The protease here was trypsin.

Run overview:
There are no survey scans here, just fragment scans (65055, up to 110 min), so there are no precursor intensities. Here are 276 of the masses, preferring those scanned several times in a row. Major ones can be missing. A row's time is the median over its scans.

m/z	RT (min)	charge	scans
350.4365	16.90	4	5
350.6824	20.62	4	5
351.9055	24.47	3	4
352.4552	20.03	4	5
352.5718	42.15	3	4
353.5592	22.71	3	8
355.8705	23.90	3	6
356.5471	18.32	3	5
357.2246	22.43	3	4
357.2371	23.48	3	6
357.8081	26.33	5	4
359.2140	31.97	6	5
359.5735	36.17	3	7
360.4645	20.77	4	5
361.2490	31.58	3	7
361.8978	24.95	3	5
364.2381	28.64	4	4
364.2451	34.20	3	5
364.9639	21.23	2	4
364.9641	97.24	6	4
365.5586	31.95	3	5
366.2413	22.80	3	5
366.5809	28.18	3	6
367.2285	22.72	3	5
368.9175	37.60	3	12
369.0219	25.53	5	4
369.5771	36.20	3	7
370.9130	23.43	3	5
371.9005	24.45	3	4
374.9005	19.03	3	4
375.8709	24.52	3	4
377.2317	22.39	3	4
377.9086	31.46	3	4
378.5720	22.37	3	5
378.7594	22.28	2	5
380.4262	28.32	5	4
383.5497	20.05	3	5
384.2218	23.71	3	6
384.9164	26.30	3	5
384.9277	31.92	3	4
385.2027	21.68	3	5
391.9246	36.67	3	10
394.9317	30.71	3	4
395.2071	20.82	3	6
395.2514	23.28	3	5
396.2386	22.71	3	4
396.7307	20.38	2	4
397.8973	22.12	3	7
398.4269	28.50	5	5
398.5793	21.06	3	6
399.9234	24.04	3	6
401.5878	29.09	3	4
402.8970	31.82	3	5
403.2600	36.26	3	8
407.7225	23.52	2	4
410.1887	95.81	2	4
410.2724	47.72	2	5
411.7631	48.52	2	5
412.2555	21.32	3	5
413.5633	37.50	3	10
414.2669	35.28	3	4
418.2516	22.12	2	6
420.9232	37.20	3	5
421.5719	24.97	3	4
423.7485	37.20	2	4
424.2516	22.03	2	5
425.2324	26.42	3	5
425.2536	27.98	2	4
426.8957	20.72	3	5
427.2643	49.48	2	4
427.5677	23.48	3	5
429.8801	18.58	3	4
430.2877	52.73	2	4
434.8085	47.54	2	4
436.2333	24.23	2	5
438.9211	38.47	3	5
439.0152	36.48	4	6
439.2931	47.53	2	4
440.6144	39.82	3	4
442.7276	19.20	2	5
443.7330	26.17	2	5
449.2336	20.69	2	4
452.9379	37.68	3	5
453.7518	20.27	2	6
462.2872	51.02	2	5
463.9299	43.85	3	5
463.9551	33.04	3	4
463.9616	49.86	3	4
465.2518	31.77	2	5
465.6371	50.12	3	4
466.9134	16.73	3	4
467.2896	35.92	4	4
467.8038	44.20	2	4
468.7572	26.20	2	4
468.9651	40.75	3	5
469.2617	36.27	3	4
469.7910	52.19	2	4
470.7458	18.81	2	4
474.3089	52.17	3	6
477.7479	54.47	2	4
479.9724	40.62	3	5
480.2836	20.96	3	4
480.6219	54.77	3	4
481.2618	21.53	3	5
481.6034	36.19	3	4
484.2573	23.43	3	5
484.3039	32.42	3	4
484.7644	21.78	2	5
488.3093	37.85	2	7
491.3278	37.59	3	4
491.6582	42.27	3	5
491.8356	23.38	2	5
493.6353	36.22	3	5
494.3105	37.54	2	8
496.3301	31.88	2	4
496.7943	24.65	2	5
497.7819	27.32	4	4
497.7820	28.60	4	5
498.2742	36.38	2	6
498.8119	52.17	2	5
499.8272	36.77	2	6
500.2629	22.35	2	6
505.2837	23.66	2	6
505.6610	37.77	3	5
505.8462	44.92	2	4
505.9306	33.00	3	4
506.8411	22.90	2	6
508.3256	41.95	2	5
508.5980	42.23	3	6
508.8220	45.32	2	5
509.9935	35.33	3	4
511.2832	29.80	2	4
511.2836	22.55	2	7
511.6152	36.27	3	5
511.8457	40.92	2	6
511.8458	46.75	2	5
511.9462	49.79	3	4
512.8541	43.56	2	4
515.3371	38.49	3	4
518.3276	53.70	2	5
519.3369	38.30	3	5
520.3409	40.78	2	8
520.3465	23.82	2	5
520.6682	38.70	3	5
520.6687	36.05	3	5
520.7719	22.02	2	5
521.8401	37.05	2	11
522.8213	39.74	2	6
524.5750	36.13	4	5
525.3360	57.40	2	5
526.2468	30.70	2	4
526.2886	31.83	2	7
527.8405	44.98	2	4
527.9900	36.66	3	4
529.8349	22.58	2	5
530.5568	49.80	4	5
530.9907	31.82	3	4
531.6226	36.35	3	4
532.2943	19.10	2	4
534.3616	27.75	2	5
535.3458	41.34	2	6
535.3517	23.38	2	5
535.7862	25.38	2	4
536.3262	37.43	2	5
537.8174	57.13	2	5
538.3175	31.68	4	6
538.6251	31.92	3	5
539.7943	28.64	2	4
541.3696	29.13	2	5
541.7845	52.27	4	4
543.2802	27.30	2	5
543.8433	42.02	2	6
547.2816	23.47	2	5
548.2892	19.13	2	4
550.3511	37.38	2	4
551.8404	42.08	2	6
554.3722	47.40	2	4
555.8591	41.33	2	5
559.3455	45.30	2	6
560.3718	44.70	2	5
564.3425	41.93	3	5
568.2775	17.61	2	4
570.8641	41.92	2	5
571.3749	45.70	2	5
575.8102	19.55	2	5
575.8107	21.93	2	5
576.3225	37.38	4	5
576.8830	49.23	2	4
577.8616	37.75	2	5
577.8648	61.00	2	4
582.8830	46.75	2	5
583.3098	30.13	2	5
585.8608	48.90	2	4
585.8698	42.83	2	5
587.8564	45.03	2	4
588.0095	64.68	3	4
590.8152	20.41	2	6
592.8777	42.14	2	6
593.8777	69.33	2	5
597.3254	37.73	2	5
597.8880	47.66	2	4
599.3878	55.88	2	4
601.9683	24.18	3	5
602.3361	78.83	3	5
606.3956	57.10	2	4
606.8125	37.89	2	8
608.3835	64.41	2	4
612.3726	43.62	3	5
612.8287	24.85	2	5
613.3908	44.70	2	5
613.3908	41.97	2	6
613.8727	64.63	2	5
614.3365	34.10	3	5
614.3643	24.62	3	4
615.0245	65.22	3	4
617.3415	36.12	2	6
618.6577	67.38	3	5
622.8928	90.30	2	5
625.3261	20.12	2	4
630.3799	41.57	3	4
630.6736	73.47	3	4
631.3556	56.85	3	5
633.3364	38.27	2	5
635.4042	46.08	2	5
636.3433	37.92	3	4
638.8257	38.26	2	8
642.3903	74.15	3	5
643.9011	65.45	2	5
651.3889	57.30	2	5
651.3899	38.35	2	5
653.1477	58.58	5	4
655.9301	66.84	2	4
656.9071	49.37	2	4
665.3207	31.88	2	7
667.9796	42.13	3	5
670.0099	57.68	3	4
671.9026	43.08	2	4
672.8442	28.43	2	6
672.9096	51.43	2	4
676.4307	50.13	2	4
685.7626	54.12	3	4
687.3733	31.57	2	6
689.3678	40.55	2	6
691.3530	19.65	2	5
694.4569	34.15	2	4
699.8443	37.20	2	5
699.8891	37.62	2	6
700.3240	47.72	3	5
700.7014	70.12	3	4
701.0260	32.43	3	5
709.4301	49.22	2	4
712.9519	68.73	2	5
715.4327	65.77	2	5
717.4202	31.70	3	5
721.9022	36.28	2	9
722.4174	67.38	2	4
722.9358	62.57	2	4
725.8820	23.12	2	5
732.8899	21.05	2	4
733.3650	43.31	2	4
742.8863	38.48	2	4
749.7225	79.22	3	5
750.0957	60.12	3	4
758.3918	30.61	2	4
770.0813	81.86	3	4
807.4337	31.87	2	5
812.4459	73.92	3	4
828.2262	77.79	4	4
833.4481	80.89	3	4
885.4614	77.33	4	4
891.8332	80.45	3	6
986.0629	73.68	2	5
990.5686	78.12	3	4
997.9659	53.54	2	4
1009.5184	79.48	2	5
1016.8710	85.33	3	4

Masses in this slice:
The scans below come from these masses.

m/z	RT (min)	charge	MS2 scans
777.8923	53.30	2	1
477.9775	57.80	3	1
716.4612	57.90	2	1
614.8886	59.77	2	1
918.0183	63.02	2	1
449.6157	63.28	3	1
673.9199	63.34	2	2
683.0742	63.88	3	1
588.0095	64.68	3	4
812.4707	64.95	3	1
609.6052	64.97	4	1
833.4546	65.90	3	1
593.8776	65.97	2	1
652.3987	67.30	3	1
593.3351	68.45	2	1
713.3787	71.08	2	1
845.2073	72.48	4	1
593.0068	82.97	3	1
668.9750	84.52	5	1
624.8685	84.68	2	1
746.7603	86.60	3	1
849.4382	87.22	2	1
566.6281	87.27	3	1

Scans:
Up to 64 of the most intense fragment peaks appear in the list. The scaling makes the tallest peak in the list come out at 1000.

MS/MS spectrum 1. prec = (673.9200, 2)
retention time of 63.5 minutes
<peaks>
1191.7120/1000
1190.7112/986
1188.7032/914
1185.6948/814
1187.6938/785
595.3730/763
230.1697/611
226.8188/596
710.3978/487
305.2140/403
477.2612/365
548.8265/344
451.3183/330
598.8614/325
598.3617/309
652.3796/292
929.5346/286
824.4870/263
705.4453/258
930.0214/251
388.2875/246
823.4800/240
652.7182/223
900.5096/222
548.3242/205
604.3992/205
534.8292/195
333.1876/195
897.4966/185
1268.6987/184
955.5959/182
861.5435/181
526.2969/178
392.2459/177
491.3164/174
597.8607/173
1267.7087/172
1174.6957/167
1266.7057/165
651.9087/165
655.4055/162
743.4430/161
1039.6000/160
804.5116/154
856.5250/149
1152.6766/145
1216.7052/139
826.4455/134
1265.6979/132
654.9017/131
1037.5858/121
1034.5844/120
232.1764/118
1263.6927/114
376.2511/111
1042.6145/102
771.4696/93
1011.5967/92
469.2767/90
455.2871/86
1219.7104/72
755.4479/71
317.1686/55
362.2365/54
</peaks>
Assignments: 305.2140 [whole tag], 392.2459 [b1], 469.2767 [y4-NH3], 491.3164 [b2], 526.2969 [y5-NH3], 604.3992 [b3], 705.4453 [b4], 743.4430 [y7], 804.5116 [b5], 856.5250 [y8], 861.5435 [b6], 955.5959 [y9]
Proposed peptides:
* [TMTpro]-SVITVGPTLR [good]

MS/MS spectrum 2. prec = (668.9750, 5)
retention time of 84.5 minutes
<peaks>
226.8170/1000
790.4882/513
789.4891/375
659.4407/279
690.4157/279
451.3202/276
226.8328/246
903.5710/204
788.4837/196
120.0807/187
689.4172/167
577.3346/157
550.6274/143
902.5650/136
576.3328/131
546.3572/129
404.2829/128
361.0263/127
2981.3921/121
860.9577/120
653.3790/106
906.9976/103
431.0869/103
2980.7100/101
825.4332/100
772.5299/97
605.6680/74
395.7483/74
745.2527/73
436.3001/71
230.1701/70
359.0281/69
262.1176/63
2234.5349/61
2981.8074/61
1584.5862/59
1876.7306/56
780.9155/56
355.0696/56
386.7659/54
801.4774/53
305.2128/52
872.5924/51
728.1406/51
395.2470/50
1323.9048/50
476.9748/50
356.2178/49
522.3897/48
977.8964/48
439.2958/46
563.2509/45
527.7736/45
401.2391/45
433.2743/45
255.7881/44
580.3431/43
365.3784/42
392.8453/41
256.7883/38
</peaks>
Assignments: 305.2128 [whole tag], 433.2743 [b2], 451.3202 [y1], 546.3572 [b3], 653.3790 [y3], 659.4407 [b4], 772.5299 [b5], 906.9976 [y11²⁺]
Proposed peptides:
* [TMTpro]-GALLLVSDNPMIPDGVK[TMTpro]TEESDK[TMTpro] [good]

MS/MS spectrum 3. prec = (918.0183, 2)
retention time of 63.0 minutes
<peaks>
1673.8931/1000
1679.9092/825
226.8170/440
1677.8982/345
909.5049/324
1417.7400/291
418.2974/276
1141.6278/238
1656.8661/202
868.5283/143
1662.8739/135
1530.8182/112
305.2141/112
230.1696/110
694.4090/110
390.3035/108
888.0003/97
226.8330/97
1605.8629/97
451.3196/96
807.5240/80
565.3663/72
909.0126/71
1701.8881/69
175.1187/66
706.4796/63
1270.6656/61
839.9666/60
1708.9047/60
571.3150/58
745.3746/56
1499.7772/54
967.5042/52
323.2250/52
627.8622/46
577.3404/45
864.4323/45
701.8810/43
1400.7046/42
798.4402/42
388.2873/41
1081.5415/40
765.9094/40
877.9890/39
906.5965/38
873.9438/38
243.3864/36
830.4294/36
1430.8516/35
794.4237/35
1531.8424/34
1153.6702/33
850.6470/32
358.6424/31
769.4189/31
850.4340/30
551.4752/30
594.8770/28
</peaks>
Assignments: 175.1187 [y1], 305.2141 [whole tag], 390.3035 [a1], 418.2974 [b1], 565.3663 [b2], 571.3150 [y7²⁺], 694.4090 [b3], 868.5283 [y4], 909.0126 [precursor-H2O²⁺], 909.5049 [precursor-NH3²⁺], 967.5042 [b6], 1081.5415 [b7], 1141.6278 [y7], 1270.6656 [y8], 1400.7046 [y9-NH3], 1417.7400 [y9]
Proposed peptides:
* [TMTpro]-LFEGSENFK[TMTpro]R [firm]

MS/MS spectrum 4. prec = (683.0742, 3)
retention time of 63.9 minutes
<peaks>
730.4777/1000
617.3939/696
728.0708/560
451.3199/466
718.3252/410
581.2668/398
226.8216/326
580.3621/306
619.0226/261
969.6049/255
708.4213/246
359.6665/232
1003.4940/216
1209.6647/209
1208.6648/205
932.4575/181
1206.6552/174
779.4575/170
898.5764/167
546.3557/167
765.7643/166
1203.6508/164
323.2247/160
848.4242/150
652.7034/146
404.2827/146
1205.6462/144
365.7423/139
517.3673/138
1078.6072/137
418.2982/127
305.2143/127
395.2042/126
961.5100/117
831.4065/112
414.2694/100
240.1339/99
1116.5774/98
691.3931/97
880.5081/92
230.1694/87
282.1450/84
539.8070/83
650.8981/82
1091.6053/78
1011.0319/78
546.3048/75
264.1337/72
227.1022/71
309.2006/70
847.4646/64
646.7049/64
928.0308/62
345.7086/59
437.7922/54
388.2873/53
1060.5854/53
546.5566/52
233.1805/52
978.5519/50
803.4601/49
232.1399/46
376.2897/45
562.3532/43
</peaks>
Assignments: 240.1339 [PAA internal], 305.2143 [whole tag], 345.7086 [y3-H2O²⁺], 418.2982 [b1], 451.3199 [y1], 539.8070 [y7²⁺], 546.3557 [b2], 562.3532 [y2-H2O], 580.3621 [y2], 617.3939 [b3], 691.3931 [y3-NH3], 708.4213 [y3], 730.4777 [b4], 779.4575 [y4], 880.5081 [y5], 898.5764 [b6], 969.6049 [b7], 1078.6072 [y7], 1203.6508 [y9-NH3]
Proposed peptides:
* [TMTpro]-LQALPAAPTTAQEK[TMTpro] [firm]

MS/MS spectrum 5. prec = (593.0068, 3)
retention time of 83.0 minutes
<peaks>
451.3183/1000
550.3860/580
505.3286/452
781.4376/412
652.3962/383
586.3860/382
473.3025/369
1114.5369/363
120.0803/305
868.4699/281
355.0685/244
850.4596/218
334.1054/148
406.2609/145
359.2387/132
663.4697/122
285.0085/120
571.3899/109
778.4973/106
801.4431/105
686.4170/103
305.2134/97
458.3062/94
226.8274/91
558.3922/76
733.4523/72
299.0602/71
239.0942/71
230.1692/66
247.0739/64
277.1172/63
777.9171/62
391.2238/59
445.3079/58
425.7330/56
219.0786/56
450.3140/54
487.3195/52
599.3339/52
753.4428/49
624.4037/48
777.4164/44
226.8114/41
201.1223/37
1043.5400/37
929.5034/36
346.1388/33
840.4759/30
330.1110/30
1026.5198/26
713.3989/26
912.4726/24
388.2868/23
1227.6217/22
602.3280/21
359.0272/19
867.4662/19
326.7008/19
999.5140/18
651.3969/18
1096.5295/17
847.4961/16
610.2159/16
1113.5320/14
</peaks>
Assignments: 120.0803 [Imm-F], 219.0786 [SM internal], 247.0739 [MD internal], 277.1172 [FE internal], 305.2134 [whole tag], 334.1054 [SMD internal], 406.2609 [b1], 451.3183 [y1], 487.3195 [b2-H2O], 505.3286 [b2], 550.3860 [y2], 624.4037 [a3], 652.3962 [b3], 663.4697 [y3], 753.4428 [a4], 778.4973 [y4], 781.4376 [b4], 840.4759 [a5], 850.4596 [b5-H2O], 868.4699 [b5], 999.5140 [b6], 1096.5295 [b7-H2O], 1114.5369 [b7], 1227.6217 [b8]
Proposed peptides:
* [TMTpro]-TVFESMDLVK[TMTpro] [firm]

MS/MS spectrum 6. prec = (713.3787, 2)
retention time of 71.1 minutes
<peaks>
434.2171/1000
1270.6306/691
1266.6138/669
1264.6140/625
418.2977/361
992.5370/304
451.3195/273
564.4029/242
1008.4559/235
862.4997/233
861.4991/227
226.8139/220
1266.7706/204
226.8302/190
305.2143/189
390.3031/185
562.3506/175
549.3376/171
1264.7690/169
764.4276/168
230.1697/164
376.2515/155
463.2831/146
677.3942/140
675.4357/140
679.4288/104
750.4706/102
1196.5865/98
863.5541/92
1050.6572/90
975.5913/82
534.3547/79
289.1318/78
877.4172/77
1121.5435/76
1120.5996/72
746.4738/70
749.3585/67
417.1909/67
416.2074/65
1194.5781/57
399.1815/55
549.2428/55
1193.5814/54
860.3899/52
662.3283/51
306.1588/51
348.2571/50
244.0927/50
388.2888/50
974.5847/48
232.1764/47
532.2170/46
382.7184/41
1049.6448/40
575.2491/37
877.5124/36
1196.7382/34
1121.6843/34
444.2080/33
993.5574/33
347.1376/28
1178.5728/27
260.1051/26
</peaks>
Assignments: 289.1318 [y2-NH3], 305.2143 [whole tag], 306.1588 [y2], 347.1376 [MQS internal], 390.3031 [a1], 416.2074 [y3-H2O], 417.1909 [y3-NH3], 418.2977 [b1], 434.2171 [y3], 444.2080 [QSLD internal], 532.2170 [y4-NH3], 549.2428 [y4], 549.3376 [b2], 662.3283 [y5], 677.3942 [b3], 749.3585 [y6], 764.4276 [b4], 860.3899 [y7-NH3], 877.4172 [y7], 877.5124 [b5], 992.5370 [b6], 1008.4559 [y8], 1120.5996 [b7]
Proposed peptides:
* [TMTpro]-LMQSLDQMR [firm]
Looks chimeric with: [TMTpro]-ASVLADIK[TMTpro], charge 2, m/z 712.95; its peaks: 451.3195 [y1], 463.2831 [b2], 562.3506 [b3], 564.4029 [y2], 675.4357 [b4], 679.4288 [y3], 746.4738 [b5], 750.4706 [y4], 861.4991 [b6], 863.5541 [y5], 974.5847 [b7], 1049.6448 [y7]

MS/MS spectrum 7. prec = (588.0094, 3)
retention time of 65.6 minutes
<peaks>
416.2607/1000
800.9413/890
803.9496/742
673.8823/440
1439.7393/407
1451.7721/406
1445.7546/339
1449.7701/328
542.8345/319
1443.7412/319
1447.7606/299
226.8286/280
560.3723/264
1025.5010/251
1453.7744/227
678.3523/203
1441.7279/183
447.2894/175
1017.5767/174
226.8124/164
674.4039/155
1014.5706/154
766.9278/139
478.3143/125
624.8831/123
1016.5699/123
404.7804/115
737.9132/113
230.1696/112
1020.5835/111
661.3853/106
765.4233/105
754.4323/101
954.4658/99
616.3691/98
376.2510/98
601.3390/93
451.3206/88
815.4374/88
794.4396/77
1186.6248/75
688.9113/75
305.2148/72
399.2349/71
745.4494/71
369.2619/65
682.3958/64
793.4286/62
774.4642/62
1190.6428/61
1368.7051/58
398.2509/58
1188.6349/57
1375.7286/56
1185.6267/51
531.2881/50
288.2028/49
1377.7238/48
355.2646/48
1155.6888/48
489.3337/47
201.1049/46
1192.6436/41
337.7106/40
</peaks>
Assignments: 288.2028 [y2], 305.2148 [whole tag], 369.2619 [b1²⁺], 398.2509 [y3-H2O], 399.2349 [y3-NH3], 404.7804 [b2²⁺], 416.2607 [y3], 478.3143 [b3²⁺], 531.2881 [y4], 542.8345 [b4²⁺], 616.3691 [b5²⁺], 673.8823 [b6²⁺], 678.3523 [y5], 737.9132 [b7²⁺], 954.4658 [y7], 1025.5010 [y8]
Proposed peptides:
* [TMTpro]-K[TMTpro]AFEFDQLR [firm]

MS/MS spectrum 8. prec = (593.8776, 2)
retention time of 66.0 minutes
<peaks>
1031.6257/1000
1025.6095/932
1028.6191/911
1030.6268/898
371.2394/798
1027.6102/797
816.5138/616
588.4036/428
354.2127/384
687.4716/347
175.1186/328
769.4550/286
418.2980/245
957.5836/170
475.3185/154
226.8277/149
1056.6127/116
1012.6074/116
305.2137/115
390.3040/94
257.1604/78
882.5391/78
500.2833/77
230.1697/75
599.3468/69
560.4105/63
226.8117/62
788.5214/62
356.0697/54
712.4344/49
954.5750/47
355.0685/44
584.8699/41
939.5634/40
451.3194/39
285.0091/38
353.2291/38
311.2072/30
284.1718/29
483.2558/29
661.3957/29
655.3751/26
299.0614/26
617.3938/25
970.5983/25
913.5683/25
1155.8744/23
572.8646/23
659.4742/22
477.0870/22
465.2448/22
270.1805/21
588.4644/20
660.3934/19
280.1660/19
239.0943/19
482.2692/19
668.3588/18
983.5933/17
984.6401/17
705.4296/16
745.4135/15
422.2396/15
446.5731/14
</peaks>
Assignments: 175.1186 [y1], 257.1604 [y2-NH3], 270.1805 [GLV internal], 305.2137 [whole tag], 353.2291 [y3-H2O], 354.2127 [y3-NH3], 371.2394 [y3], 390.3040 [a1], 418.2980 [b1], 475.3185 [b2], 482.2692 [y4-H2O], 483.2558 [y4-NH3], 500.2833 [y4], 560.4105 [a3], 584.8699 [precursor-H2O²⁺], 588.4036 [b3], 599.3468 [y5], 659.4742 [a4], 687.4716 [b4], 712.4344 [y6], 769.4550 [y7], 788.5214 [a5], 816.5138 [b5], 913.5683 [b6]
Proposed peptides:
* [TMTpro]-LGLVEPVR [firm]

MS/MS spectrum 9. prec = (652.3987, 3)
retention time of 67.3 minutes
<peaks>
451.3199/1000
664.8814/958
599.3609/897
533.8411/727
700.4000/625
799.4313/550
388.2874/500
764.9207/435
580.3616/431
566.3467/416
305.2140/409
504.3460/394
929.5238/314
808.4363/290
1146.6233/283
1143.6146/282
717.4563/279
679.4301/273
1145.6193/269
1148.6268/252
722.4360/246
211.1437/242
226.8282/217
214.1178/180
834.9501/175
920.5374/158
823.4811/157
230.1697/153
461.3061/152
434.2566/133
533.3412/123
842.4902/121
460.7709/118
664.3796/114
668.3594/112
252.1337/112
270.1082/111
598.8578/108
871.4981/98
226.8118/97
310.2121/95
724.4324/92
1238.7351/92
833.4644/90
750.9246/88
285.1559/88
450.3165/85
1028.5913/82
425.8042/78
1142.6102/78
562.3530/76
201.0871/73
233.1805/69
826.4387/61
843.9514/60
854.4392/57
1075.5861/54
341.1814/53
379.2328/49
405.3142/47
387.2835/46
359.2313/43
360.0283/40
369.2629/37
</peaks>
Assignments: 214.1178 [b2], 285.1559 [b3], 305.2140 [whole tag], 310.2121 [PLV internal], 359.2313 [b4²⁺], 451.3199 [y1], 566.3467 [y2], 679.4301 [y3], 717.4563 [b4], 842.4902 [y4], 929.5238 [y5], 1028.5913 [y6], 1238.7351 [y8]
Proposed peptides:
* NVAK[TMTpro]PLVSYIDK[TMTpro] [firm]

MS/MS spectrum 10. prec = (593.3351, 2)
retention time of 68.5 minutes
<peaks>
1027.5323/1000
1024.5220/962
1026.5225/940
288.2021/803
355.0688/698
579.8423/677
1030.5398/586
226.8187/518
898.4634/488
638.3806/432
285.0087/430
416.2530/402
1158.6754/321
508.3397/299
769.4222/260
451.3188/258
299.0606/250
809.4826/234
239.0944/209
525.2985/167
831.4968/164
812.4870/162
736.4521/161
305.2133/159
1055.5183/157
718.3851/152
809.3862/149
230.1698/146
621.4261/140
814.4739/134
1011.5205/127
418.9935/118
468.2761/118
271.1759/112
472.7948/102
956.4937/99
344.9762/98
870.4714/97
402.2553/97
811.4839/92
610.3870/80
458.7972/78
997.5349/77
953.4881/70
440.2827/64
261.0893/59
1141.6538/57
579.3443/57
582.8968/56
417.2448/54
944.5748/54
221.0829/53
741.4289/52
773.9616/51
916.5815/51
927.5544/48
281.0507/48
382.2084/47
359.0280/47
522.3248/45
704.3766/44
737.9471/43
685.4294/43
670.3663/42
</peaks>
Assignments: 271.1759 [y2-NH3], 288.2021 [y2], 305.2133 [whole tag], 417.2448 [y3], 440.2827 [a1], 468.2761 [b1], 525.2985 [b2], 610.3870 [a3], 638.3806 [b3], 718.3851 [y6], 741.4289 [a4], 769.4222 [b4], 870.4714 [a5], 898.4634 [b5]
Proposed peptides:
* [TMTpro]-YGLMELR [tentative]
Looks chimeric with: [TMTpro]-RLGAEIVDLGK[TMTpro], charge 3, m/z 593.70; its peaks: 451.3188 [y1], 508.3397 [y2], 621.4261 [y3], 736.4521 [y4], 831.4968 [b5], 1158.6754 [b8]

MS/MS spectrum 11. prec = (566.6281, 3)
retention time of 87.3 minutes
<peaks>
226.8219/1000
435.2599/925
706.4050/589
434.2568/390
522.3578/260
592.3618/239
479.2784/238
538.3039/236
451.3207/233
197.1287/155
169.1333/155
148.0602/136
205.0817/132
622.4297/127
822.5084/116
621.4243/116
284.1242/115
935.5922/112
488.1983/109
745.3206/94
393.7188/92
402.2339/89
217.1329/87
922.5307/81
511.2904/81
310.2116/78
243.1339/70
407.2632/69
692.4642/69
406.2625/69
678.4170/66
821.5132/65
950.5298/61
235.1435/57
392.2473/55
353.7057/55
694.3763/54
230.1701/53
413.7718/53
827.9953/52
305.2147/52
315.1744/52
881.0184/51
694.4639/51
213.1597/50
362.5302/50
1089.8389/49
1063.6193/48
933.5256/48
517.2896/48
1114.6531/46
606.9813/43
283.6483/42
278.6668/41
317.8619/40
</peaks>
Assignments: 148.0602 [y1], 205.0817 [y2], 284.1242 [PGE internal], 305.2147 [whole tag], 392.2473 [b1], 479.2784 [b2], 488.1983 [y5], 592.3618 [b3], 706.4050 [b4], 922.5307 [a6], 950.5298 [b6], 1063.6193 [b7]
Proposed peptides:
* [TMTpro]-SSINPFLFPGEGE [firm]

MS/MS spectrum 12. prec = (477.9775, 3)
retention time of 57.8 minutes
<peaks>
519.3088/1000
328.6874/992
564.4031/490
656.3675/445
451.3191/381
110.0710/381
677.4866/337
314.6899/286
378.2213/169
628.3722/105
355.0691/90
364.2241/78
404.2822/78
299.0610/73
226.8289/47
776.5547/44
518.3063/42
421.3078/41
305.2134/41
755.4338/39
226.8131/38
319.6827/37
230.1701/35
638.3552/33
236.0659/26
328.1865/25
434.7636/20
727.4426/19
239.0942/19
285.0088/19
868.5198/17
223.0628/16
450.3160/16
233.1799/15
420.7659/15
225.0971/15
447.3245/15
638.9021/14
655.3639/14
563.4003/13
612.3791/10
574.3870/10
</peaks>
Assignments: 110.0710 [Imm-H], 305.2134 [whole tag], 319.6827 [b3-H2O²⁺], 328.6874 [b3²⁺], 378.2213 [b4²⁺], 404.2822 [b1], 434.7636 [b5²⁺], 451.3191 [y1], 519.3088 [b2], 564.4031 [y2], 628.3722 [a3], 638.3552 [b3-H2O], 656.3675 [b3], 677.4866 [y3], 727.4426 [a4], 755.4338 [b4], 776.5547 [y4], 868.5198 [b5]
Proposed peptides:
* [TMTpro]-VDHVILK[TMTpro] [firm]

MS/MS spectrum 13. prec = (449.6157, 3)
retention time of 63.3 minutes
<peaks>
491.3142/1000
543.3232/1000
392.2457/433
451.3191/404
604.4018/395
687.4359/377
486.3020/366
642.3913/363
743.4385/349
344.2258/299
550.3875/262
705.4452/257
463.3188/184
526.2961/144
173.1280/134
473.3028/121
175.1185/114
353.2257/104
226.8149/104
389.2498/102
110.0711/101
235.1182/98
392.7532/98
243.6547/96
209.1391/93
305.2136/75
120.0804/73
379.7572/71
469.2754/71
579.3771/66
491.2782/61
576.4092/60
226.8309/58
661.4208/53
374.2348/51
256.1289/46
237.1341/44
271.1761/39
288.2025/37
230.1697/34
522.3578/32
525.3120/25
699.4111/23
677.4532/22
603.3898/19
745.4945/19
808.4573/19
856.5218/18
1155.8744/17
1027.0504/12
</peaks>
Same neutral mass as scan 1, at another charge and at about the same time. Shared peaks include that scan's b1, b2, b3, b4, y7 and y8.
Assignments: 175.1185 [y1], 243.6547 [y4²⁺], 256.1289 [GPT internal], 271.1761 [y2-NH3], 288.2025 [y2], 305.2136 [whole tag], 389.2498 [y3], 392.2457 [b1], 463.3188 [a2], 469.2754 [y4-NH3], 473.3028 [b2-H2O], 486.3020 [y4], 491.3142 [b2], 525.3120 [y5-H2O], 526.2961 [y5-NH3], 543.3232 [y5], 604.4018 [b3], 642.3913 [y6], 677.4532 [a4], 687.4359 [b4-H2O], 705.4452 [b4], 743.4385 [y7], 856.5218 [y8]
Proposed peptides:
* [TMTpro]-SVITVGPTLR [firm]

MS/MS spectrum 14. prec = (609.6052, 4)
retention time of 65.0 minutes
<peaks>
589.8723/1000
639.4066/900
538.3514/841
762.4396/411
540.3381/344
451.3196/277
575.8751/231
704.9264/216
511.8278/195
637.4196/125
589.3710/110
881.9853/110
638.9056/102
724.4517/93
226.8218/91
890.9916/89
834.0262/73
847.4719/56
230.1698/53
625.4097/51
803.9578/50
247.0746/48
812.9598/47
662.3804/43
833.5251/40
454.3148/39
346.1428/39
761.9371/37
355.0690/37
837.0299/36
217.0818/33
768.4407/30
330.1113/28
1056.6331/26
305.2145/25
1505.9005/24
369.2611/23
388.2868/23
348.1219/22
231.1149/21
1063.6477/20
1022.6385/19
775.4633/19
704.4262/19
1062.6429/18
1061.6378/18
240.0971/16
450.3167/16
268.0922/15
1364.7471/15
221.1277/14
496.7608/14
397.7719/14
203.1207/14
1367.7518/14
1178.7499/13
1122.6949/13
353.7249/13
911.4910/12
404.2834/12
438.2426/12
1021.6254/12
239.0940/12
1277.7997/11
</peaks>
Assignments: 203.1207 [VM-CO internal], 217.0818 [DT internal], 231.1149 [VM internal], 247.0746 [MD internal], 305.2145 [whole tag], 330.1113 [MDT-H2O internal], 346.1428 [VMD internal], 348.1219 [MDT internal], 353.7249 [y4-H2O²⁺], 369.2611 [b1²⁺], 397.7719 [b2²⁺], 451.3196 [y1], 454.3148 [b3²⁺], 511.8278 [b4²⁺], 538.3514 [y2], 540.3381 [b5²⁺], 589.8723 [b6²⁺], 637.4196 [y3], 639.4066 [b7²⁺], 704.9264 [b8²⁺], 724.4517 [y4], 762.4396 [b9²⁺], 803.9578 [b10-H2O²⁺], 812.9598 [b10²⁺], 847.4719 [b11-H2O²⁺], 890.9916 [b12-H2O²⁺], 1022.6385 [b4], 1062.6429 [b5-NH3], 1063.6477 [b5-NH3 isotope], 1277.7997 [b7]
Proposed peptides:
* [TMTpro]-K[TMTpro]GLDGVVMDTSSVSK[TMTpro] [firm]

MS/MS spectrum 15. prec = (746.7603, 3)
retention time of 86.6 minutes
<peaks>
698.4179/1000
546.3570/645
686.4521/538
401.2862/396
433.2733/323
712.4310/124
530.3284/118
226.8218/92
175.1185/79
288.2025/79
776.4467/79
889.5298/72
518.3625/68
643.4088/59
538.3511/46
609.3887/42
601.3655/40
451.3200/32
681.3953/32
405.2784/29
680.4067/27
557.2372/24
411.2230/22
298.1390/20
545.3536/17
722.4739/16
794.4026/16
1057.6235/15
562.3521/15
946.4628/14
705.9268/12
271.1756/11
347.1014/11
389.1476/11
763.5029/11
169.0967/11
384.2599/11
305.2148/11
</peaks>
Assignments: 305.2148 [whole tag], 451.3200 [y1], 538.3511 [y2], 562.3521 [b3], 609.3887 [y3], 643.4088 [b4-H2O], 722.4739 [y4], 776.4467 [b5], 889.5298 [b6], 1057.6235 [b8]
Proposed peptides:
* [TMTpro]-GTVVDIPALC[Carbamidomethyl]DALASK[TMTpro] [good]

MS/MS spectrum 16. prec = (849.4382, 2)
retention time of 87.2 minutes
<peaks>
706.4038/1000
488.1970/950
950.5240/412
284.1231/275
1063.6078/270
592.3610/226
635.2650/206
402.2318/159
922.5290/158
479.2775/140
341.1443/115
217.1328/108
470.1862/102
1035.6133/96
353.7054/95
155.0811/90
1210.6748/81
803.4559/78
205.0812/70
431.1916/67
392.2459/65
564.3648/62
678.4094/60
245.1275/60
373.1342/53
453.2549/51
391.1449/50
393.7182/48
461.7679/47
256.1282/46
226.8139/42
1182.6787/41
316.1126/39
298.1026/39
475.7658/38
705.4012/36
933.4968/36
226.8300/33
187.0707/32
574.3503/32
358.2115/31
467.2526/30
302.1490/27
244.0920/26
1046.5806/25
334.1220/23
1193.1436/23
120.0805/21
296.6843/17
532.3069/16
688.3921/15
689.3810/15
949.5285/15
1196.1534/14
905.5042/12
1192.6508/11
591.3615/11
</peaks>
Same neutral mass as scan 11, at another charge and at about the same time. Recurring here: scan 11's b1, b2, b3, b4, b6, b7, y2 and y5.
Assignments: 120.0805 [Imm-F], 155.0811 [PG internal], 187.0707 [y2-H2O], 205.0812 [y2], 217.1328 [PF-CO internal], 244.0920 [GEG internal], 245.1275 [PF internal], 284.1231 [PGE internal], 302.1490 [FPG internal], 316.1126 [y3-H2O], 334.1220 [y3], 341.1443 [PGEG internal], 358.2115 [PFL internal], 373.1342 [y4-H2O], 391.1449 [y4], 392.2459 [b1], 431.1916 [FPGE internal], 470.1862 [y5-H2O], 479.2775 [b2], 488.1970 [y5], 564.3648 [a3], 574.3503 [b3-H2O], 592.3610 [b3], 635.2650 [y6], 678.4094 [a4], 688.3921 [b4-H2O], 689.3810 [b4-NH3], 706.4038 [b4], 803.4559 [b5], 922.5290 [a6], 933.4968 [b6-NH3], 950.5240 [b6], 1035.6133 [a7], 1046.5806 [b7-NH3], 1063.6078 [b7], 1182.6787 [a8], 1210.6748 [b8]
Proposed peptides:
* [TMTpro]-SSINPFLFPGEGE [firm]

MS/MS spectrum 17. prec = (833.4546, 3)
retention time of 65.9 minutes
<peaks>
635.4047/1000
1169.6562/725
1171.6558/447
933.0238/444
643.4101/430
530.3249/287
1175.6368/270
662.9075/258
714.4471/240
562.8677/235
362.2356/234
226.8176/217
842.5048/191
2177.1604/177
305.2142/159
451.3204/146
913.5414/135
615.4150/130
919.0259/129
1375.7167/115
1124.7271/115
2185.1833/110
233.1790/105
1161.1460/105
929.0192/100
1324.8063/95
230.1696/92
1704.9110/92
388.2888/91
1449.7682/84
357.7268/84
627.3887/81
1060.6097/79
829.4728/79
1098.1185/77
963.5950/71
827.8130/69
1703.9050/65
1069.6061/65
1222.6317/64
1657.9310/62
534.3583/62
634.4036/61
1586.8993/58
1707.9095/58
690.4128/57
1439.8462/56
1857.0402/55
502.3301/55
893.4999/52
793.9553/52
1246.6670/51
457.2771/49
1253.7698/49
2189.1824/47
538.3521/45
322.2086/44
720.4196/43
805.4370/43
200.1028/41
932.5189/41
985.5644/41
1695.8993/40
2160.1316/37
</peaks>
Assignments: 305.2142 [whole tag], 451.3204 [y1], 538.3521 [y2], 615.4150 [a4], 643.4101 [b4], 714.4471 [b5], 842.5048 [b6]
Proposed peptides:
* [TMTpro]-AGLPAQVM[Oxidation]IDFSHANSSK[TMTpro] isolated at M+1 [tentative]

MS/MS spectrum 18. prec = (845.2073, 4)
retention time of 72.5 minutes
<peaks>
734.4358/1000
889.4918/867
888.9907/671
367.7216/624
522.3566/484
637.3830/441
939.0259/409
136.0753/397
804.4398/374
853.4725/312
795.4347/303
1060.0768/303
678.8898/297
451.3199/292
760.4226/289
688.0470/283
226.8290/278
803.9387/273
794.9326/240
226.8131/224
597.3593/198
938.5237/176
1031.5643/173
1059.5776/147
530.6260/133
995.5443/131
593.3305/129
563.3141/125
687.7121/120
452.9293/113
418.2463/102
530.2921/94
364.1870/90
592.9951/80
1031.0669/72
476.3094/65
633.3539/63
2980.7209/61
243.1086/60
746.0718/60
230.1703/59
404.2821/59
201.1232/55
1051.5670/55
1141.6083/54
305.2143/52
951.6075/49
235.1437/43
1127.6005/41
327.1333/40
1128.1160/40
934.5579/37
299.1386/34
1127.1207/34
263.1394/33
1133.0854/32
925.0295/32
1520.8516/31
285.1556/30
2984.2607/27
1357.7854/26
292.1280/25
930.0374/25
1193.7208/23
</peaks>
Assignments: 136.0753 [Imm-Y], 201.1232 [VT internal], 235.1437 [YV-CO internal], 243.1086 [QN internal], 263.1394 [YV internal], 285.1556 [AVN internal], 292.1280 [AGY internal], 299.1386 [YY-CO internal], 305.2143 [whole tag], 327.1333 [YY internal], 364.1870 [YVT internal], 367.7216 [y4²⁺], 404.2821 [b1], 418.2463 [y5²⁺], 451.3199 [y1], 476.3094 [b3²⁺], 522.3566 [y2], 597.3593 [b5²⁺], 637.3830 [y3], 678.8898 [b6²⁺], 734.4358 [y4], 760.4226 [b7²⁺], 794.9326 [b8-H2O²⁺], 795.4347 [b8-H2O²⁺ isotope], 803.9387 [b8²⁺], 804.4398 [b8²⁺ isotope], 853.4725 [b9²⁺], 888.9907 [b10²⁺], 889.4918 [b10²⁺ isotope], 934.5579 [y6], 938.5237 [b11²⁺], 951.6075 [b3], 995.5443 [b12²⁺], 1031.0669 [b13²⁺], 1031.5643 [b13²⁺ isotope], 1059.5776 [b14²⁺], 1060.0768 [b14²⁺ isotope], 1193.7208 [b5]
Proposed peptides:
* [TMTpro]-VK[TMTpro]DQNYYSVAVNAGYYVTPN[Deamidated]AK[TMTpro] [firm]

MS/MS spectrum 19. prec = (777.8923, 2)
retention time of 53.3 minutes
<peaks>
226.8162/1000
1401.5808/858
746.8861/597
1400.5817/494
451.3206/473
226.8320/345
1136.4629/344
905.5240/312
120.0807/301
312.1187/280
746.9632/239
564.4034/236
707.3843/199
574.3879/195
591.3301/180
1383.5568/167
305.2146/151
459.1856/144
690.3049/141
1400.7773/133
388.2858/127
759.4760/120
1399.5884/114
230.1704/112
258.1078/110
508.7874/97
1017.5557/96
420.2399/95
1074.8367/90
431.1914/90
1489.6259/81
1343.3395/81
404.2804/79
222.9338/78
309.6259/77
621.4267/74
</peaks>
Assignments: nothing assigned
Proposed peptides: none found

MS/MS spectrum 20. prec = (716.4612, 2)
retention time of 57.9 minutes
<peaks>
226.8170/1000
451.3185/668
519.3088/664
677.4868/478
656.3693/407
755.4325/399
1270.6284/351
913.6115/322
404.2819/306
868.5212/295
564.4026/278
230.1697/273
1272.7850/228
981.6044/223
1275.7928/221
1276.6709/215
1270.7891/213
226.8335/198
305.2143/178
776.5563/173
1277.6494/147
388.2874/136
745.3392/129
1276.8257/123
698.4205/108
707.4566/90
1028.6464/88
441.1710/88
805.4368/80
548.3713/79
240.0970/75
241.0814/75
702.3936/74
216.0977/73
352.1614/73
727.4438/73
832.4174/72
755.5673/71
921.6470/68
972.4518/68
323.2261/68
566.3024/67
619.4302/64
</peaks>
The same neutral mass as scan 12, in a different charge state and at about the same time. Shared peaks include scan 12's b2, b3, b4, b5, y1, y2, y3 and y4.
Assignments: 305.2143 [whole tag], 352.1614 [DHV internal], 404.2819 [b1], 451.3185 [y1], 519.3088 [b2], 564.4026 [y2], 656.3693 [b3], 677.4868 [y3], 707.4566 [precursor-H2O²⁺], 727.4438 [a4], 755.4325 [b4], 776.5563 [y4], 868.5212 [b5], 913.6115 [y5], 981.6044 [b6], 1028.6464 [y6]
Proposed peptides:
* [TMTpro]-VDHVILK[TMTpro] [firm]

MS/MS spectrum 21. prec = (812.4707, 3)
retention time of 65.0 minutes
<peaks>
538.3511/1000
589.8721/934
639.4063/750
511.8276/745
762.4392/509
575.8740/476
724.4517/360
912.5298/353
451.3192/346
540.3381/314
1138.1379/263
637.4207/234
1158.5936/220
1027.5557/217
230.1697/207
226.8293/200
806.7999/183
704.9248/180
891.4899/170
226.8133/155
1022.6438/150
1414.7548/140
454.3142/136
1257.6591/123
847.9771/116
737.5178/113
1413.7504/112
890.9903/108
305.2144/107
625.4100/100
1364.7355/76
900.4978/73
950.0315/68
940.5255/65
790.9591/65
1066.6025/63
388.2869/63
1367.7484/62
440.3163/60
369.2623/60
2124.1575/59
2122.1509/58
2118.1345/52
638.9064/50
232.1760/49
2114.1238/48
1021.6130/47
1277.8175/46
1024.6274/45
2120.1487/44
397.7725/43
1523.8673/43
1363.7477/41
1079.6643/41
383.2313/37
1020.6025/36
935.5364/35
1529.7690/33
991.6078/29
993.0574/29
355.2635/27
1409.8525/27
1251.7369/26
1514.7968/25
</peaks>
The same neutral mass as scan 14, at another charge and at about the same time. Shared peaks include scan 14's b7, b7²⁺, b8²⁺, b9²⁺, y1, y2, y3 and y4.
Assignments: 305.2144 [whole tag], 369.2623 [b1²⁺], 397.7725 [b2²⁺], 451.3192 [y1], 454.3142 [b3²⁺], 511.8276 [b4²⁺], 538.3511 [y2], 540.3381 [b5²⁺], 589.8721 [b6²⁺], 637.4207 [y3], 639.4063 [b7²⁺], 704.9248 [b8²⁺], 724.4517 [y4], 737.5178 [b1], 762.4392 [b9²⁺], 806.7999 [precursor-NH3³⁺], 847.9771 [b11-NH3²⁺], 890.9903 [b12-H2O²⁺], 891.4899 [b12-NH3²⁺], 912.5298 [y6], 940.5255 [b13-H2O²⁺], 993.0574 [b14²⁺], 1022.6438 [b4], 1027.5557 [y7], 1079.6643 [b5], 1158.5936 [y8], 1257.6591 [y9], 1277.8175 [b7], 1413.7504 [y11], 1414.7548 [y11 isotope], 1523.8673 [b9]
Proposed peptides:
* [TMTpro]-K[TMTpro]GLDGVVMDTSSVSK[TMTpro] [firm]

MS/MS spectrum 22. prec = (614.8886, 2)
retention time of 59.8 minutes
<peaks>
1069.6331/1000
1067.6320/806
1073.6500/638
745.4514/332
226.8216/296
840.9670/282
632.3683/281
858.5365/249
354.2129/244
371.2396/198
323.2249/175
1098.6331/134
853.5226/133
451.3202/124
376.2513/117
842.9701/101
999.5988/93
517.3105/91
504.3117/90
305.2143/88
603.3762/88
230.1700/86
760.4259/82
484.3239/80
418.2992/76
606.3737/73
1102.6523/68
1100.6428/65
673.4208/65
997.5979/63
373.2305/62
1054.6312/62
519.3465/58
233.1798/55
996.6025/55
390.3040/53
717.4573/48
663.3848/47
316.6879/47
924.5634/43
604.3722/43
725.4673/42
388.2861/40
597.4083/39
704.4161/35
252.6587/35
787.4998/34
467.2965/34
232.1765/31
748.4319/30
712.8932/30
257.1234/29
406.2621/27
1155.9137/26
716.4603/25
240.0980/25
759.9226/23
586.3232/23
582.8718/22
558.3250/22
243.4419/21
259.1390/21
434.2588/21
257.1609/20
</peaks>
Assignments: 257.1609 [y2-NH3], 305.2143 [whole tag], 354.2129 [y3-NH3], 371.2396 [y3], 376.2513 [b1], 467.2965 [y4-NH3], 484.3239 [y4], 504.3117 [b2], 597.4083 [y5], 604.3722 [a3], 606.3737 [precursor-NH3²⁺], 632.3683 [b3], 717.4573 [a4], 725.4673 [y6], 745.4514 [b4], 853.5226 [y7], 858.5365 [b5]
Proposed peptides:
* [TMTpro]-AQQLLPVR [firm]

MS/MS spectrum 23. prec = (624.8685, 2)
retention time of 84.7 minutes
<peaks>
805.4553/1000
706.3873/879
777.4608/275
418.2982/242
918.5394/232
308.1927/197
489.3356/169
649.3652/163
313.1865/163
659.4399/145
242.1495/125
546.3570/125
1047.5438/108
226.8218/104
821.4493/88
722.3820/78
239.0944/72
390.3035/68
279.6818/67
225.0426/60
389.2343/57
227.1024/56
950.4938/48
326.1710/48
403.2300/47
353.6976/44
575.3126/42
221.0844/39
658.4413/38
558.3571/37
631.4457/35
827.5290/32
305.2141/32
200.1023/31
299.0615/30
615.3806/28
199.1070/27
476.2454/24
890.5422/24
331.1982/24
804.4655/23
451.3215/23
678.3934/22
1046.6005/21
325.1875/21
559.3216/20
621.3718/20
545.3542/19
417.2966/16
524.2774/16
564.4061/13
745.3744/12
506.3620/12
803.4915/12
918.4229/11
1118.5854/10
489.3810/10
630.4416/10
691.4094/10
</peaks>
Assignments: 200.1023 [QA internal], 242.1495 [IQ internal], 305.2141 [whole tag], 313.1865 [y3-H2O], 331.1982 [y3], 390.3035 [a1], 418.2982 [b1], 489.3356 [b2], 621.3718 [a3], 649.3652 [b3], 678.3934 [a4], 706.3873 [b4], 777.4608 [a5], 805.4553 [b5], 890.5422 [a6], 918.5394 [b6], 1046.6005 [b7]
Proposed peptides:
* [TMTpro]-IAC[Carbamidomethyl]GVIQAL [firm]
Looks chimeric with: [TMTpro]-IAGLPAPEVFVTAER, charge 3, m/z 625.36; its peaks: 476.2454 [y4], 546.3570 [b3], 575.3126 [y5], 659.4399 [b4], 722.3820 [y6], 821.4493 [y7], 827.5290 [b6], 950.4938 [y8], 1047.5438 [y9], 1118.5854 [y10]

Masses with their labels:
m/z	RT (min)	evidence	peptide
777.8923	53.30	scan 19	unknown
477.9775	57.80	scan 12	[TMTpro]-VDHVILK[TMTpro]
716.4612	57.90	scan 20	[TMTpro]-VDHVILK[TMTpro]
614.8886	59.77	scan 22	[TMTpro]-AQQLLPVR
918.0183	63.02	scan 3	[TMTpro]-LFEGSENFK[TMTpro]R
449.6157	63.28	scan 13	[TMTpro]-SVITVGPTLR
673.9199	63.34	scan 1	[TMTpro]-SVITVGPTLR
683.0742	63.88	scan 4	[TMTpro]-LQALPAAPTTAQEK[TMTpro]
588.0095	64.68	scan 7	[TMTpro]-K[TMTpro]AFEFDQLR
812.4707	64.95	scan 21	[TMTpro]-K[TMTpro]GLDGVVMDTSSVSK[TMTpro]
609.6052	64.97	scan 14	[TMTpro]-K[TMTpro]GLDGVVMDTSSVSK[TMTpro]
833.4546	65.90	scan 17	[TMTpro]-AGLPAQVM[Oxidation]IDFSHANSSK[TMTpro] isolated at M+1 (uncertain)
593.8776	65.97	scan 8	[TMTpro]-LGLVEPVR
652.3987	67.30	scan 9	NVAK[TMTpro]PLVSYIDK[TMTpro]
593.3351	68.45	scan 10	[TMTpro]-YGLMELR (uncertain)
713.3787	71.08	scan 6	[TMTpro]-LMQSLDQMR
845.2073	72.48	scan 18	[TMTpro]-VK[TMTpro]DQNYYSVAVNAGYYVTPN[Deamidated]AK[TMTpro]
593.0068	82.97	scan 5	[TMTpro]-TVFESMDLVK[TMTpro]
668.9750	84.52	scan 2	[TMTpro]-GALLLVSDNPMIPDGVK[TMTpro]TEESDK[TMTpro]
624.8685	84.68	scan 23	[TMTpro]-IAC[Carbamidomethyl]GVIQAL
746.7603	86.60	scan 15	[TMTpro]-GTVVDIPALC[Carbamidomethyl]DALASK[TMTpro]
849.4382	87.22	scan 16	[TMTpro]-SSINPFLFPGEGE
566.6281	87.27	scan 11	[TMTpro]-SSINPFLFPGEGE